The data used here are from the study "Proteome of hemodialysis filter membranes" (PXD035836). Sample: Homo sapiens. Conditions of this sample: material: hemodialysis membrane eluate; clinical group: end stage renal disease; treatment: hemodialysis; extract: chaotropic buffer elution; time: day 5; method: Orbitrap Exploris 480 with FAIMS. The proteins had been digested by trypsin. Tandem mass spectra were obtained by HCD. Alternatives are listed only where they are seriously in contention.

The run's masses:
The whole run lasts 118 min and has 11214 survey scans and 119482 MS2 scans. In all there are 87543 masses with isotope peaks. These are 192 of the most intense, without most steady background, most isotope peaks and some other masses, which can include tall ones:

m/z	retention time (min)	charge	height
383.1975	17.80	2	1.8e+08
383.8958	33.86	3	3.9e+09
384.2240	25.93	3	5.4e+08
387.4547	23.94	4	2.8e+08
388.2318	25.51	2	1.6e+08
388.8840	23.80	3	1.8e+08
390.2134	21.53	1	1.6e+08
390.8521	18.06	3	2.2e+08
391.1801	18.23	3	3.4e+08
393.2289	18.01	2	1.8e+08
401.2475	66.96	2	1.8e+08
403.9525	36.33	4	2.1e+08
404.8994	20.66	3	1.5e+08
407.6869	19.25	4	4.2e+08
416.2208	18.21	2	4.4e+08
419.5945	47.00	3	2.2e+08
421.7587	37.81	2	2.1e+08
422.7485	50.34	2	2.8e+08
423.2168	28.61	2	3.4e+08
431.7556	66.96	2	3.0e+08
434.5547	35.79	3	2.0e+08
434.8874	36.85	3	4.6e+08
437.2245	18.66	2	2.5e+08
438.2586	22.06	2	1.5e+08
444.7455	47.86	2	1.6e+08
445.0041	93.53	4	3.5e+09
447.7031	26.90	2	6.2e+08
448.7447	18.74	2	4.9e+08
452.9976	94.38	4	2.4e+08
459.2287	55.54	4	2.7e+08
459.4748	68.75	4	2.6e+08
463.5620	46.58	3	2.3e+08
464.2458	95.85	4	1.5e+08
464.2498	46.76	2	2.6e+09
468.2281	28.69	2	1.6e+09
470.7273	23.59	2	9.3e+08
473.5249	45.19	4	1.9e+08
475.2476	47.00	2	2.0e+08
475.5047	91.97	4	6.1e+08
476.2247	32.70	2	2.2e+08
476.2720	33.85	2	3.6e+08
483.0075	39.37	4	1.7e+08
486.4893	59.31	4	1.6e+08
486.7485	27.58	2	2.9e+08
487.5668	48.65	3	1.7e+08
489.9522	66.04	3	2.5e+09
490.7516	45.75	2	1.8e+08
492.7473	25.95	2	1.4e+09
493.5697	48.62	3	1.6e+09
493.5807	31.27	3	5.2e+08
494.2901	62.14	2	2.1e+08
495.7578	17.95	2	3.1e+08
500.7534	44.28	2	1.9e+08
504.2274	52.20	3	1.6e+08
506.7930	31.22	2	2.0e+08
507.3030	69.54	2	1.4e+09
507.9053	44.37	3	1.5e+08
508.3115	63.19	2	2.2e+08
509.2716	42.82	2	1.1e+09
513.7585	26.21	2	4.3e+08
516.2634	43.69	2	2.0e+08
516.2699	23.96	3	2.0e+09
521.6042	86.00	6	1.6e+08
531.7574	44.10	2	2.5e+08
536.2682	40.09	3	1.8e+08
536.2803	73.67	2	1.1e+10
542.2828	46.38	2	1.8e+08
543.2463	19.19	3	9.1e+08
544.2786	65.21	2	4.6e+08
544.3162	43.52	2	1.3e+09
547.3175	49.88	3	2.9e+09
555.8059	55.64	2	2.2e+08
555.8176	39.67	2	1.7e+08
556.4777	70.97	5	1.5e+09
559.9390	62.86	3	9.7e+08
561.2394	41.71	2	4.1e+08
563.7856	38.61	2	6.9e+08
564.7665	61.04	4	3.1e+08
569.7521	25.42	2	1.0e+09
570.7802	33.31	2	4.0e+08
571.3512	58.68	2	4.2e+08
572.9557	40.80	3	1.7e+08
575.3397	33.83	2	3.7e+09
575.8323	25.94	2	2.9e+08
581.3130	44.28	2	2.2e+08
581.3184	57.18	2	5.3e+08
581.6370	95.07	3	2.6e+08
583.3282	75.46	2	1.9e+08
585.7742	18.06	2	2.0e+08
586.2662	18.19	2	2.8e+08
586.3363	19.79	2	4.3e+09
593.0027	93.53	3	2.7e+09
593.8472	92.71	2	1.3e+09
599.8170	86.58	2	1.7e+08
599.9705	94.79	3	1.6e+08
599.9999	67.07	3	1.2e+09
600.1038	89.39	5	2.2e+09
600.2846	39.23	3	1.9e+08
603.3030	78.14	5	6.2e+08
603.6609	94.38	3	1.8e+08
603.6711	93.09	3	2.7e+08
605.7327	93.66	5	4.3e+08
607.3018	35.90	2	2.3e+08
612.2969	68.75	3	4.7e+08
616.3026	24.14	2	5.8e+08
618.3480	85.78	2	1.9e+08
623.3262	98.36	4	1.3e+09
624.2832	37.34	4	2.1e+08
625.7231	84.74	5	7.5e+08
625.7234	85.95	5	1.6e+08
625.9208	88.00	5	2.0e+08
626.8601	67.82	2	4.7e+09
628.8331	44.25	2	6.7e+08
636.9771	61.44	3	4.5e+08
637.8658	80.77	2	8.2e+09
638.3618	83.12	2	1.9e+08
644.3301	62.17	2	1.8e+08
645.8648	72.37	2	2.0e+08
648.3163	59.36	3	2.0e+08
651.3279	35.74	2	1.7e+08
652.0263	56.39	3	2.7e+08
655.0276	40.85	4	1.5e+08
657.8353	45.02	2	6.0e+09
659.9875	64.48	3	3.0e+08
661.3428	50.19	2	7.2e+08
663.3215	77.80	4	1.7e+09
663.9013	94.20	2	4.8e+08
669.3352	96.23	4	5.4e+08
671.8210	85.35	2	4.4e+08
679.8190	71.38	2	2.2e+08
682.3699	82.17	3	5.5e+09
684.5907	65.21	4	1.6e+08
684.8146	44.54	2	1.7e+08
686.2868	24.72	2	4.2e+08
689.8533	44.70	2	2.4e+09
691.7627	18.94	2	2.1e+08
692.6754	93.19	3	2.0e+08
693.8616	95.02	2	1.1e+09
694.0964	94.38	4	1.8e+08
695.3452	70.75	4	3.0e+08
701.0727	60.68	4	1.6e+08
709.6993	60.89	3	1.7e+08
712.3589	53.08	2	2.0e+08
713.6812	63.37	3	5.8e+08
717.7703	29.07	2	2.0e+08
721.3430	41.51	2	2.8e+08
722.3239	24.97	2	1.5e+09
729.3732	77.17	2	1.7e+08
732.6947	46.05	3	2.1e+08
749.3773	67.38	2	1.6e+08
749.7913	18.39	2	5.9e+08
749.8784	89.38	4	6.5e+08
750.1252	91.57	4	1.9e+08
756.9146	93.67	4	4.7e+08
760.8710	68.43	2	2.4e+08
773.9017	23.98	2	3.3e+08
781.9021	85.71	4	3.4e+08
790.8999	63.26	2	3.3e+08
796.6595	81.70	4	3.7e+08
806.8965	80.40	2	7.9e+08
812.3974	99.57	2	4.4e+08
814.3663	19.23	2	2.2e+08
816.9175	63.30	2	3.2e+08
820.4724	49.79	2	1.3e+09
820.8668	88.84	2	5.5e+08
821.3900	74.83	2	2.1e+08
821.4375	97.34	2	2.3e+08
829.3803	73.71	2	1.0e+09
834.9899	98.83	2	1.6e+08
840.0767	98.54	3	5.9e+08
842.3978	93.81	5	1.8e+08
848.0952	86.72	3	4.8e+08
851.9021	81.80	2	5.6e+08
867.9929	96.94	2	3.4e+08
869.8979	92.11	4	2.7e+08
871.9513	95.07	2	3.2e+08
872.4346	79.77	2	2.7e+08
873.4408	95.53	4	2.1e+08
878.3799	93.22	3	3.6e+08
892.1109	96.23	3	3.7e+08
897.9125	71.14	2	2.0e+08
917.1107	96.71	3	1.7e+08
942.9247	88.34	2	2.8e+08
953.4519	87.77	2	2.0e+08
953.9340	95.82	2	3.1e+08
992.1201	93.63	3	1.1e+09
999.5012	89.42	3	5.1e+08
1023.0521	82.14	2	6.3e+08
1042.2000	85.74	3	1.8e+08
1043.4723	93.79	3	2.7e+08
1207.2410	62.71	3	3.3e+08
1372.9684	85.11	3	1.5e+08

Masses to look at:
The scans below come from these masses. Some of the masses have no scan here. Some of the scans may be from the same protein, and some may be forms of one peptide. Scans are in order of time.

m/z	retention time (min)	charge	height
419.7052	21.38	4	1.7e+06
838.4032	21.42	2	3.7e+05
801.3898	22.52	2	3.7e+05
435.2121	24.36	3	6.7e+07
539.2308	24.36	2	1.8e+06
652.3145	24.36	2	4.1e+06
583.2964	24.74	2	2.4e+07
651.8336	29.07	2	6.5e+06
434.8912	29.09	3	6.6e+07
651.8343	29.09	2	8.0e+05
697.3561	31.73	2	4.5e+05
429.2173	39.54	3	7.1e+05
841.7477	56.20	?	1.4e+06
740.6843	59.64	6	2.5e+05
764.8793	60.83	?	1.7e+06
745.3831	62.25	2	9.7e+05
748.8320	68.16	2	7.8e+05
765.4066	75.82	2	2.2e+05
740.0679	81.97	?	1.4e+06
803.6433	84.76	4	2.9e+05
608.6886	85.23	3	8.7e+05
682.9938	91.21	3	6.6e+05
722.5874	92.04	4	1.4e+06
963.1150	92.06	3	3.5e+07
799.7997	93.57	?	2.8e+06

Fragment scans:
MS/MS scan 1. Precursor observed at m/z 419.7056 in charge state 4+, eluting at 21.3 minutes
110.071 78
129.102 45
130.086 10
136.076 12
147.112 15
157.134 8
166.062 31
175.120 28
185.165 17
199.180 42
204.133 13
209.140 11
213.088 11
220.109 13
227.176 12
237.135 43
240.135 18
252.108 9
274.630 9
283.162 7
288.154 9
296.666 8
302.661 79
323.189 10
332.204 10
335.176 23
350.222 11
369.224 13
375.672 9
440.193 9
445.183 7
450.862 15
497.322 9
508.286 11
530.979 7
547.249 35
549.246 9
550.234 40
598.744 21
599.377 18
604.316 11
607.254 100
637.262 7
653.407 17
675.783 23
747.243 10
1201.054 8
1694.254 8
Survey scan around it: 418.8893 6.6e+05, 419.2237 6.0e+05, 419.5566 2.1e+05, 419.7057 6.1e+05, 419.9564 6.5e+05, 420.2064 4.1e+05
Candidate: LIVHNGYC[+57.0215]DGRSER [high, 99%]
Annotation: 607.25 [y10²⁺], 302.66 [y5²⁺], 110.07 [imm H], 237.14 [internal VH], 199.18 [a2], 550.23 [y9²⁺], 175.12 [y1], 675.78 [y11²⁺], 598.74 [y10-NH3²⁺], 450.86 [y11³⁺], 136.08 [imm Y], 227.18 [b2], 209.14 [internal VH-CO], 350.22 [internal IVH], 604.32 [y5], 440.19 [y7²⁺], 252.11 [internal HN]

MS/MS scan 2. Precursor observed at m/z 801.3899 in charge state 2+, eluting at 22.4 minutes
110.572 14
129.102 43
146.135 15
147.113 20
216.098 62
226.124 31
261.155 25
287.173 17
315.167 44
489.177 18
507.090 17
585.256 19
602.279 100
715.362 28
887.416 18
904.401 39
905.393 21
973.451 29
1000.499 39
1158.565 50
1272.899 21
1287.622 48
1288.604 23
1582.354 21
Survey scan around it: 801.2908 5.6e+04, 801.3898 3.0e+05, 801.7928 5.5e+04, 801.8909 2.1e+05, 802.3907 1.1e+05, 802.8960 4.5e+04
Candidate: SGAVEGKEELPDENK [high, 99%]
Annotation: 602.28 [y5], 216.10 [b3], 1158.57 [y10], 1287.62 [y11], 315.17 [b4], 129.10 [y1-H2O], 1000.50 [b10], 973.45 [y8], 715.36 [y6], 261.16 [y2], 147.11 [y1], 585.26 [y5-NH3], 887.42 [b9], 287.17 [a4]

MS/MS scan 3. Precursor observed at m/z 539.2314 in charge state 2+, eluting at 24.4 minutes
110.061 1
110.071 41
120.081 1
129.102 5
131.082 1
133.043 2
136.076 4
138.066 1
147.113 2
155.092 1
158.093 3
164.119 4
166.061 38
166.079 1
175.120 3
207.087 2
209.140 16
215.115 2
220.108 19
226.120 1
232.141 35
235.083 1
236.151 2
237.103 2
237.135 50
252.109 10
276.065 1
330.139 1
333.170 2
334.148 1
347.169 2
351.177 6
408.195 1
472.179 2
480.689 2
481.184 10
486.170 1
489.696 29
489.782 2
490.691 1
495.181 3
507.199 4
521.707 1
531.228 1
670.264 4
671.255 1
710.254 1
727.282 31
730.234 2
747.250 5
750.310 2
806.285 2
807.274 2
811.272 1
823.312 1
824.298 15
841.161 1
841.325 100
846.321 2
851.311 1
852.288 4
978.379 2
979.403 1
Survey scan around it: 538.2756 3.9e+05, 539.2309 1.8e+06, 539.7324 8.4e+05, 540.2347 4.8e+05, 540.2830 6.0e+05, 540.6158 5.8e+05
Candidate: VHNGYC[+57.0215]DGR [high, 99%]
Annotation: 841.33 [y7], 237.14 [b2], 110.07 [imm H], 232.14 [y2], 727.28 [y6], 489.70 [y8²⁺], 209.14 [a2], 824.30 [y7-NH3], 252.11 [internal HN], 481.18 [y8-NH3²⁺], 351.18 [b3], 507.20 [y4], 136.08 [imm Y], 670.26 [y5], 175.12 [y1], 158.09 [y1-NH3], 978.38 [y8], 133.04 [imm C(cam)], 846.32 [b7], 480.69 [y8-H2O²⁺], 215.12 [y2-NH3], 347.17 [y3], 333.17 [b3-H2O], 334.15 [b3-NH3], 276.07 [internal C[+57.0215]D], 823.31 [y7-H2O], 330.14 [y3-NH3], 408.20 [b4], 710.25 [y6-NH3]

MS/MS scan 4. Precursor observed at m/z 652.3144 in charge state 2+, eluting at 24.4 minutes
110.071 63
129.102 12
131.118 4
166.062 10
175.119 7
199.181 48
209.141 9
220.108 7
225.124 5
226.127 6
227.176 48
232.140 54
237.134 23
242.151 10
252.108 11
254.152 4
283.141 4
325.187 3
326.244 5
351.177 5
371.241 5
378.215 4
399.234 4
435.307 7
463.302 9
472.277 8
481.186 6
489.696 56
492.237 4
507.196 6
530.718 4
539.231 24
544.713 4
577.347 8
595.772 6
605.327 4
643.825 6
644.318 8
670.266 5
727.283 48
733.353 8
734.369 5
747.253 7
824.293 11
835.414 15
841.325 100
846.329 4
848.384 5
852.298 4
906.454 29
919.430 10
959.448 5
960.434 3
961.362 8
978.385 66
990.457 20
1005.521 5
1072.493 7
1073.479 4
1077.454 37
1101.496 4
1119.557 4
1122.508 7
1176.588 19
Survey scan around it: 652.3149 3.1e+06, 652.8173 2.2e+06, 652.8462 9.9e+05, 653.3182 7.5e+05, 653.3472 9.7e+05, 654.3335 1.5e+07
Compared with scan 3, this peptide measures about 226.17 Da heavier. The two peak together, so the shorter may have broken off the longer in the ion source. Recurring here: that scan's y1, y2, y4, y5, y6, y7, y8 and y8²⁺. Moved by the same mass: scan 3's b2 to 463.30 (b4 here), b3 to 577.35 (b5 here), b7 to 1072.49 (b9 here).
Candidate: LIVHNGYC[+57.0215]DGR [high, 99%]
Annotation: 841.33 [y7], 978.39 [y8], 110.07 [imm H], 489.70 [y8²⁺], 232.14 [y2], 727.28 [y6], 227.18 [b2], 199.18 [a2], 1077.45 [y9], 539.23 [y9²⁺], 237.13 [internal VH], 824.29 [y7-NH3], 252.11 [internal HN], 209.14 [internal VH-CO], 463.30 [b4], 961.36 [y8-NH3], 577.35 [b5], 1072.49 [b9], 435.31 [a4], 175.12 [y1], 595.77 [y10²⁺], 507.20 [y4], 481.19 [y8-NH3²⁺], 351.18 [internal VHN], 326.24 [b3], 670.27 [y5], 530.72 [y9-NH3²⁺]
Probably mixed in: KGNVATEISTER, charge 2, m/z 652.84; its peaks: 399.23 [b4], 605.33 [y5], 734.37 [y6], 835.41 [y7], 906.45 [y8], 1005.52 [y9], 1176.59 [y11]

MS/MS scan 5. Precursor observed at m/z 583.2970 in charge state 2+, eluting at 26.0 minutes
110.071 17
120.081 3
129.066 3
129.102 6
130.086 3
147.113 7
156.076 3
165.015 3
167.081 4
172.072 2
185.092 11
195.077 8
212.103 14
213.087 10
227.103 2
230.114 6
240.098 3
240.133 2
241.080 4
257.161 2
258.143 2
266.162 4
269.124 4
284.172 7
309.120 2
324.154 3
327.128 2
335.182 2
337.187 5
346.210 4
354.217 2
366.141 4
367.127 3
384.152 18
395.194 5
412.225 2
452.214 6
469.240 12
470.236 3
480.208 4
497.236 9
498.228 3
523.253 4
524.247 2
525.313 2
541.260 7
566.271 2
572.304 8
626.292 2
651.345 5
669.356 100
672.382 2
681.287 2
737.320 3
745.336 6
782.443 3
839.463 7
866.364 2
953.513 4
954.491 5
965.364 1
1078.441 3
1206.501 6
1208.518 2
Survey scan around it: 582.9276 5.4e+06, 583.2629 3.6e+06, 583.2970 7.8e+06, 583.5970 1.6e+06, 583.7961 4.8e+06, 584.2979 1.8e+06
Candidate: DPNGLPPEAQK [high, 99%]
Annotation: 669.36 [y6], 384.15 [b4], 212.10 [internal PN], 469.24 [a5], 185.09 [a2], 213.09 [b2], 497.24 [b5], 572.30 [y5], 195.08 [b2-H2O], 147.11 [y1], 839.46 [y8], 129.10 [y1-H2O], 651.35 [y6-H2O], 395.19 [internal PPEA], 366.14 [b4-H2O], 523.25 [internal PPEAQ], 953.51 [y9], 269.12 [internal PNG], 480.21 [b5-NH3], 346.21 [y3], 130.09 [y1-NH3], 782.44 [y7], 367.13 [b4-NH3], 324.15 [internal PPE], 172.07 [internal NG], 335.18 [y6²⁺], 258.14 [y2-NH3], 309.12 [b3-H2O], 257.16 [y2-H2O], 327.13 [b3], 227.10 [internal PE]

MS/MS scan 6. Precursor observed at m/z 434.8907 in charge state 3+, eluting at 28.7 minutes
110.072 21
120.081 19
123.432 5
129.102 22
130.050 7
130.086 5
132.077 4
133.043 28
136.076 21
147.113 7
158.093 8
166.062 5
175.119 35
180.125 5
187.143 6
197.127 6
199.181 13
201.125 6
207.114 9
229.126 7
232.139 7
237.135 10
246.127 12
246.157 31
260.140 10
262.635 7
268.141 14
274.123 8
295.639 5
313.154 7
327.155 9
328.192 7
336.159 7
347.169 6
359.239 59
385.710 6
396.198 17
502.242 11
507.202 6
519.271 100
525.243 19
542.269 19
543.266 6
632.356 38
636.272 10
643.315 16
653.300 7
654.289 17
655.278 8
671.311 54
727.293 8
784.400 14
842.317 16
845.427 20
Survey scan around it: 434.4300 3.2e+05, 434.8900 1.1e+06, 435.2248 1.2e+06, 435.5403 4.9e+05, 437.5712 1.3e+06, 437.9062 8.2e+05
Candidate: QRQEELC[+57.0215]LAR [high, 99%]
Annotation: 519.27 [y4], 359.24 [y3], 671.31 [b5], 632.36 [y5], 175.12 [y1], 246.16 [y2], 133.04 [imm C(cam)], 542.27 [b4], 525.24 [b4-NH3], 396.20 [b3-NH3], 654.29 [b5-NH3], 643.32 [a5], 784.40 [b6], 268.14 [b2-NH3], 246.13 [internal LC[+57.0215]-CO], 502.24 [y4-NH3], 260.14 [y4²⁺], 327.16 [b5-H2O²⁺], 207.11 [b3²⁺], 274.12 [internal LC[+57.0215]], 158.09 [y1-NH3], 336.16 [b5²⁺], 262.64 [b4-H2O²⁺], 653.30 [b5-H2O], 229.13 [y2-NH3], 180.13 [y3²⁺]

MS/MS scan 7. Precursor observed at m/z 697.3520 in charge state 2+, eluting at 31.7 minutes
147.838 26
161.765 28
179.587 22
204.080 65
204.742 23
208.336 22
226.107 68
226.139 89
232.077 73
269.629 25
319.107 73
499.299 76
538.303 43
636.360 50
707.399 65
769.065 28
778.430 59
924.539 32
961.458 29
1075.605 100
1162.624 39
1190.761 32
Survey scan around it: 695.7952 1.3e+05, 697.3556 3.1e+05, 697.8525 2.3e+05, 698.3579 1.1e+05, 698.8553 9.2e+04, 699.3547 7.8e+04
Candidate: C[+57.0215]ASPSLAAHGPLGR [fairly high, 90%]
Annotation: 1075.61 [y11], 499.30 [y5], 319.11 [b3], 232.08 [b2], 707.40 [y7], 204.08 [a2], 778.43 [y8], 636.36 [y6], 538.30 [y11²⁺], 1162.62 [y12]

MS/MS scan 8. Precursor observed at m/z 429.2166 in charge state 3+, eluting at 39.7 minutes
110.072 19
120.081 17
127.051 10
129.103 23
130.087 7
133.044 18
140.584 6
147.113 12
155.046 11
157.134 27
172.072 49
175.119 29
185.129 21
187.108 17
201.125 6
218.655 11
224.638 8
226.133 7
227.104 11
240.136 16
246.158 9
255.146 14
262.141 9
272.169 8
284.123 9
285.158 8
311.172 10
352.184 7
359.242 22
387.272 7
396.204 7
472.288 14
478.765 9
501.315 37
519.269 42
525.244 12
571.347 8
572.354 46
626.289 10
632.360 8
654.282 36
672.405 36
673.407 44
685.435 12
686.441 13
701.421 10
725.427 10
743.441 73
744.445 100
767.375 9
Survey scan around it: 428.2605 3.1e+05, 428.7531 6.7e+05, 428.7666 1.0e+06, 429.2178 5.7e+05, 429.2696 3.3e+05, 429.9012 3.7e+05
Against scan 6, the neutral mass is about 17.02 Da lighter. Recurring here: scan 6's y1, y2, y3, y4 and y5. Shifted by that mass: that scan's b4 to 525.24, b5 to 654.28, b6 to 767.38.
Candidate: [-17.0265]-QRQEELC[+57.0215]LAR [high, 99%]
Annotation: 519.27 [y4], 654.28 [b5], 175.12 [y1], 359.24 [y3], 133.04 [imm C(cam)], 525.24 [b4], 626.29 [a5], 246.16 [y2], 767.38 [b6], 632.36 [y5], 396.20 [b3]
Probably mixed in: GNLANVIR, charge 2, m/z 428.75; its peaks: 172.07 [b2], 285.16 [b3], 387.27 [y3], 501.32 [y4], 572.35 [y5], 685.44 [y6]

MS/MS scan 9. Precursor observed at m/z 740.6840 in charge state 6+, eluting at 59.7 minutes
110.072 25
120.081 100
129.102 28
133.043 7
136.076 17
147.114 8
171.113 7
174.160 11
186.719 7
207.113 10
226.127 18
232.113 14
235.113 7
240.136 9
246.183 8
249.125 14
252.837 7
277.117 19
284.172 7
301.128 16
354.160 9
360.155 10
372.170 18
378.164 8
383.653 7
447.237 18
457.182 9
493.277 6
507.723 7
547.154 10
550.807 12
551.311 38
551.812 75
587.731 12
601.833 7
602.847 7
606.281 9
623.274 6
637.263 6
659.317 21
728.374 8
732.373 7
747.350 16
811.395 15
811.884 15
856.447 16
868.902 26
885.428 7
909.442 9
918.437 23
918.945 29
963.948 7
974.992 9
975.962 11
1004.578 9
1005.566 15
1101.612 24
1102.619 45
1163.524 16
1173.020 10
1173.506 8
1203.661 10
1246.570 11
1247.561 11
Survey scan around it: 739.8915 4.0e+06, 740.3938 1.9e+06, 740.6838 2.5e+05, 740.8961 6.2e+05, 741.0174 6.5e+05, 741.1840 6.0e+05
Candidate: AYHPHC[+57.0215]FTC[+57.0215]VVC[+57.0215]ARPLEGTSFIVDQANRPHC[+57.0215]VPDYHK [fairly high, 90%]
Annotation: 120.08 [imm F], 918.95 [y15²⁺ M+1], 129.10 [y1-H2O], 868.90 [y14²⁺], 110.07 [imm H], 918.44 [y15²⁺], 659.32 [y5], 372.17 [b3], 447.24 [y3], 136.08 [imm Y], 1163.52 [b20-H2O²⁺], 747.35 [y12²⁺], 811.40 [y13²⁺], 587.73 [b9²⁺], 207.11 [a2], 974.99 [y16²⁺], 354.16 [b3-H2O], 606.28 [b5], 909.44 [y15-H2O²⁺], 147.11 [y1], 133.04 [imm C(cam)], 235.11 [b4²⁺], 507.72 [b8²⁺], 383.65 [b6²⁺], 284.17 [y2], 637.26 [b10²⁺]

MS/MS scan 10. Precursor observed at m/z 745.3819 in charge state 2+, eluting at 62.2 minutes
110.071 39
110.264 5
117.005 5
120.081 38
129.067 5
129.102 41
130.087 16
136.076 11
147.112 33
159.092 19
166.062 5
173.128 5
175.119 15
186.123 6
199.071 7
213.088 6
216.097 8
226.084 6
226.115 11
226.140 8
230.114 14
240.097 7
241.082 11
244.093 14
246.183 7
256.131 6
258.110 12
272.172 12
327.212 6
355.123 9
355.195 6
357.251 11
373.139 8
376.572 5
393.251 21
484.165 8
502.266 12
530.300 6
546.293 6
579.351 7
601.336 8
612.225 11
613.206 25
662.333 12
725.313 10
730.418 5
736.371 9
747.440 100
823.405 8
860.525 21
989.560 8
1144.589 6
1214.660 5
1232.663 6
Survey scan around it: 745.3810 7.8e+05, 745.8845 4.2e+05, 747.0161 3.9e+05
Candidate: QEENEIPASVFVK [high, 99%]
Annotation: 747.44 [y7], 129.10 [y1-H2O], 120.08 [imm F], 147.11 [y1], 613.21 [b5-NH3], 860.53 [y8], 393.25 [y3], 130.09 [y1-NH3], 230.11 [a2], 244.09 [internal EN], 502.27 [internal PASVF], 258.11 [b2], 612.23 [b5-H2O], 241.08 [b2-NH3], 725.31 [b6-H2O], 355.12 [internal EEN-H2O], 736.37 [precursor-H2O²⁺], 216.10 [internal EN-CO], 484.17 [b4-NH3], 601.34 [internal PASVFV], 373.14 [internal EEN], 989.56 [y9], 579.35 [y5], 246.18 [y2], 240.10 [b2-H2O], 226.08 [internal EN-H2O], 355.20 [internal PASV], 1232.66 [y11], 256.13 [internal PAS], 730.42 [y7-NH3], 1214.66 [y11-H2O]

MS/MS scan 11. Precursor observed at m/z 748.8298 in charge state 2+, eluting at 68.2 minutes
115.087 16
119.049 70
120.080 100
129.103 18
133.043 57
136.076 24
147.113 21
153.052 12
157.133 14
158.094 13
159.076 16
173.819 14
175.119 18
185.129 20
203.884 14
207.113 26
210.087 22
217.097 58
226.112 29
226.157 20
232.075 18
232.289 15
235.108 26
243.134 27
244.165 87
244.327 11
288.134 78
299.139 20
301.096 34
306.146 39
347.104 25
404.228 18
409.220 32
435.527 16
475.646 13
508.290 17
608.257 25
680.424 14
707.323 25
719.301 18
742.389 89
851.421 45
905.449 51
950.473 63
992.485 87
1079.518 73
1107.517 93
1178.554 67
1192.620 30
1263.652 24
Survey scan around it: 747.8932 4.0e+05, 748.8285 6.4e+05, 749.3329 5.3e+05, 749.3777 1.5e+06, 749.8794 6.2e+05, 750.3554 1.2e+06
Candidate: GTC[+57.0215]ADSYSFVFSR [high, 99%]
Annotation: 120.08 [imm F], 1107.52 [y9], 742.39 [y6], 992.49 [y8], 1178.55 [y10], 133.04 [imm C(cam)], 905.45 [y7], 301.10 [b3-H2O], 409.22 [y3], 347.10 [internal C[+57.0215]AD], 136.08 [imm Y], 175.12 [y1], 508.29 [y4], 159.08 [b2], 158.09 [y1-NH3]

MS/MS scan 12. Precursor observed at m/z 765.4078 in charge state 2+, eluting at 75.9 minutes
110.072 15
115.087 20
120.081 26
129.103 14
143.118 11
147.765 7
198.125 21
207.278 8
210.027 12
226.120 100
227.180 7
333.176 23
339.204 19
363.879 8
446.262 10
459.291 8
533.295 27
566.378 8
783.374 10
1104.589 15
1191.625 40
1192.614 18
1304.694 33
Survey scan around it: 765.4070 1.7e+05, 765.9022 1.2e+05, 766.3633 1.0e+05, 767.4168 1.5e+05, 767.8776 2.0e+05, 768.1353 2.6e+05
Candidate: PQLSTEELVSLGEK [fairly high, 90%]
Annotation: 226.12 [b2], 1191.63 [y11], 1304.69 [y12], 533.30 [y5], 333.18 [y3], 198.13 [a2], 339.20 [b3], 1104.59 [y10], 129.10 [y1-H2O], 446.26 [y4]

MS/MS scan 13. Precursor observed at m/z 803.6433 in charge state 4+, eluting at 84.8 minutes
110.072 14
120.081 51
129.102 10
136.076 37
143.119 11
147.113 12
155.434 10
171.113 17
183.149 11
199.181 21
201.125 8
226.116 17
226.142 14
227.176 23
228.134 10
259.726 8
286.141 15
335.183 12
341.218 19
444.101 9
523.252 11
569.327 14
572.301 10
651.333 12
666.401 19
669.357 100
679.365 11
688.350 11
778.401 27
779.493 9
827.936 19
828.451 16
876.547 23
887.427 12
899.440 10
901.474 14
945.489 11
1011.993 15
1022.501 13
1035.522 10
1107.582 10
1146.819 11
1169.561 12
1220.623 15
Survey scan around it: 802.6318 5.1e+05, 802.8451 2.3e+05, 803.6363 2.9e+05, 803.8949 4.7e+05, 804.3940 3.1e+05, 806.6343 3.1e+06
Compared with scan 5, the neutral mass is about 2045.96 Da heavier. The peaks in common include that scan's y1, y5, y6 and y6²⁺.
Candidate: LLNLDGTC[+57.0215]ADSYSFVFSRDPNGLPPEAQK [fairly high, 90%]
Annotation: 669.36 [y6], 120.08 [imm F], 136.08 [imm Y], 778.40 [y14²⁺], 227.18 [b2], 199.18 [a2], 827.94 [y15²⁺], 341.22 [b3], 171.11 [internal GL], 286.14 [internal LDG], 569.33 [b5], 901.47 [y16²⁺], 147.11 [y1], 335.18 [y6²⁺], 887.43 [b8], 523.25 [internal PPEAQ], 143.12 [internal GL-CO], 228.13 [internal LN], 129.10 [y1-H2O], 572.30 [y5]

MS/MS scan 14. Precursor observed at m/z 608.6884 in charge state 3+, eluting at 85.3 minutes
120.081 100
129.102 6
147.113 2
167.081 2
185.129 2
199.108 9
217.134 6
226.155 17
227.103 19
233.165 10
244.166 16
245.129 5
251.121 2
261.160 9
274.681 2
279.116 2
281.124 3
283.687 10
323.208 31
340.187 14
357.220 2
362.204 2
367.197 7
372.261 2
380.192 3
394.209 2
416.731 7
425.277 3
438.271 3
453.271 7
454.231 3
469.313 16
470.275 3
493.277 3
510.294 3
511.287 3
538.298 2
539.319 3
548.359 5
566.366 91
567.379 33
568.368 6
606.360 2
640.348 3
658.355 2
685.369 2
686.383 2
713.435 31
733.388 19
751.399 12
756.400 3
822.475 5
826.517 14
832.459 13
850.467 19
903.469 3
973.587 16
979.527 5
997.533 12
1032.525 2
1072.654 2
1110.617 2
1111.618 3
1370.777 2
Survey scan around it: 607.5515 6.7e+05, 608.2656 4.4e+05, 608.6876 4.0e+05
Candidate: not identified

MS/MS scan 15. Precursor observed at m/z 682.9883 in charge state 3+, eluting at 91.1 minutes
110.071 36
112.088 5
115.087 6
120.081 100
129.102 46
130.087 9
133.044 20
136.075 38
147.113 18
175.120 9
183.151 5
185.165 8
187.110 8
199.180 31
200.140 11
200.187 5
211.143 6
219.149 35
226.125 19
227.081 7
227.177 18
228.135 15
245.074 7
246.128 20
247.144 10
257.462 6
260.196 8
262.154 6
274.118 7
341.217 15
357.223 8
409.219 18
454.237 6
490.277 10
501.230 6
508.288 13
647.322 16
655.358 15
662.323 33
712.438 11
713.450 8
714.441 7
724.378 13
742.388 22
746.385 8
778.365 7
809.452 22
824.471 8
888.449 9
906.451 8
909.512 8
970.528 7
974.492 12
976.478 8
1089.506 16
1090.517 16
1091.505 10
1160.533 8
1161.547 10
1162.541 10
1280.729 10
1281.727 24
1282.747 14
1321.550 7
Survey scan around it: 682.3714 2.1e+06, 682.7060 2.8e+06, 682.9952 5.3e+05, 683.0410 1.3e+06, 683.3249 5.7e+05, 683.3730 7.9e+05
Candidate: LLNLDGTC[+57.0215]ADS[-18.0106]YSFVFSR [low, 50%]; or LLNLDGTC[+57.0215]ADSYS[-18.0106]FVFSR [very low, 30%]; or LLNLDGTC[+57.0215]AD[-18.0106]SYSFVFSR [very low, 5%]
Annotation under the best match: 120.08 [imm F], 136.08 [imm Y], 199.18 [a2], 742.39 [y6], 133.04 [imm C(cam)], 227.18 [b2], 409.22 [y3], 1090.52 [y9 M+1], 1089.51 [y9], 655.36 [y5], 341.22 [b3], 508.29 [y4], 724.38 [y6-H2O], 974.49 [y8], 490.28 [y4-H2O], 175.12 [y1], 1160.53 [y10], 262.15 [y2], 112.09 [imm R-NH3]

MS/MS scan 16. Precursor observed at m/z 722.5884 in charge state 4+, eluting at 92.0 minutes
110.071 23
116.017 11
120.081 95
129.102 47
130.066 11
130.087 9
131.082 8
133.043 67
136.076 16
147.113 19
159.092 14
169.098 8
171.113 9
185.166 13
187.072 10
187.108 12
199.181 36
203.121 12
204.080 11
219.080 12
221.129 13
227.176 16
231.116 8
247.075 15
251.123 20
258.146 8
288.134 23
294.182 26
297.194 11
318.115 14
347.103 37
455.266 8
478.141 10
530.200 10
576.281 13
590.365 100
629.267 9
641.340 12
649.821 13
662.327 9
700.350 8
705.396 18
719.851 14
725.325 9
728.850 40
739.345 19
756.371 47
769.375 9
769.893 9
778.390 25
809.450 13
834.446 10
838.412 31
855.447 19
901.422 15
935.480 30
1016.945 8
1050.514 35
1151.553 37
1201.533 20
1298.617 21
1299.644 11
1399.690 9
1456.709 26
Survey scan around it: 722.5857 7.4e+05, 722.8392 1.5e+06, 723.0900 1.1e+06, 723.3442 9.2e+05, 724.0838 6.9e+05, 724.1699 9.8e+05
Candidate: LLNNWDVC[+57.0215]ADMVGTFTDTEDPAKFK [high, 99%]
Annotation: 590.37 [y5], 120.08 [imm F], 133.04 [imm C(cam)], 129.10 [y1-H2O], 756.37 [b6], 728.85 [y13²⁺], 1151.55 [y10], 347.10 [internal C[+57.0215]AD], 199.18 [a2], 1050.51 [y9], 838.41 [b7-NH3], 935.48 [y8], 294.18 [y2], 1456.71 [y13], 778.39 [y14²⁺], 1298.62 [y11], 1201.53 [b10], 855.45 [b7], 739.35 [b6-NH3], 147.11 [y1], 705.40 [y6], 227.18 [b2], 247.08 [internal DM], 901.42 [y16²⁺], 159.09 [imm W], 719.85 [y13-H2O²⁺], 318.12 [internal ADM], 576.28 [y10²⁺], 649.82 [y11²⁺], 219.08 [internal DM-CO], 203.12 [internal MV-CO], 641.34 [b5], 297.19 [internal PAK], 834.45 [y7], 478.14 [internal C[+57.0215]ADM], 187.07 [internal AD], 530.20 [internal NNWD], 769.38 [y14-H2O²⁺], 130.09 [y1-NH3], 1399.69 [y12], 169.10 [internal PA], 700.35 [y12²⁺], 1016.95 [y18²⁺], 455.27 [b4], 231.12 [internal MV], 258.15 [internal VGT]

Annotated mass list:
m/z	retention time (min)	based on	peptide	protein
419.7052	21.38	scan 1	LIVHNGYC[+57.0215]DGRSER	RBP4
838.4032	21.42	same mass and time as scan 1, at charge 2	LIVHNGYC[+57.0215]DGRSER	RBP4
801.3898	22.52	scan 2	SGAVEGKEELPDENK	CAVIN2
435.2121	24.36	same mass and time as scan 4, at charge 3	LIVHNGYC[+57.0215]DGR	RBP4
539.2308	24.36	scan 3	VHNGYC[+57.0215]DGR	RBP4
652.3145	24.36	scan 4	LIVHNGYC[+57.0215]DGR	RBP4
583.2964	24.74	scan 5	DPNGLPPEAQK	RBP4
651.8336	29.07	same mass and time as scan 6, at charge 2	QRQEELC[+57.0215]LAR	RBP4
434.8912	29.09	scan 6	QRQEELC[+57.0215]LAR	RBP4
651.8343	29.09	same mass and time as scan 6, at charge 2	QRQEELC[+57.0215]LAR	RBP4
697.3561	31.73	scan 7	C[+57.0215]ASPSLAAHGPLGR	GP9
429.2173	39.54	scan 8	[-17.0265]-QRQEELC[+57.0215]LAR	RBP4
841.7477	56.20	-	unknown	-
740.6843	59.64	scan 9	AYHPHC[+57.0215]FTC[+57.0215]VVC[+57.0215]ARPLEGTSFIVDQANRPHC[+57.0215]VPDYHK	ZYX
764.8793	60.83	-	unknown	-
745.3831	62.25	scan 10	QEENEIPASVFVK	CAVIN2
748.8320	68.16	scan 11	GTC[+57.0215]ADSYSFVFSR	RBP4
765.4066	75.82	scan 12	PQLSTEELVSLGEK	AFM
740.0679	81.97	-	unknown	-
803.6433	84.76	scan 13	LLNLDGTC[+57.0215]ADSYSFVFSRDPNGLPPEAQK	RBP4
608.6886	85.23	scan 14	unknown	-
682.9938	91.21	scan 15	LLNLDGTC[+57.0215]ADS[-18.0106]YSFVFSR (site uncertain)	RBP4
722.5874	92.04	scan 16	LLNNWDVC[+57.0215]ADMVGTFTDTEDPAKFK	RBP4
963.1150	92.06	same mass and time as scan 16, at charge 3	LLNNWDVC[+57.0215]ADMVGTFTDTEDPAKFK	RBP4
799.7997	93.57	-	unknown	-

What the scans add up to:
- Scans 1, 3, 4, 5, 6, 8, 11, 13, 15 and 16: 9 peptides of Retinol-binding protein 4 (RBP4, P02753). These scans cover residues 81-105, 140-168, 172-181 and 185-198 of its 201 residues.
- Scans 2 and 10: 2 peptides of Caveolae-associated protein 2 (CAVIN2, O95810). These scans cover residues 161-173 and 177-191 of its 425 residues.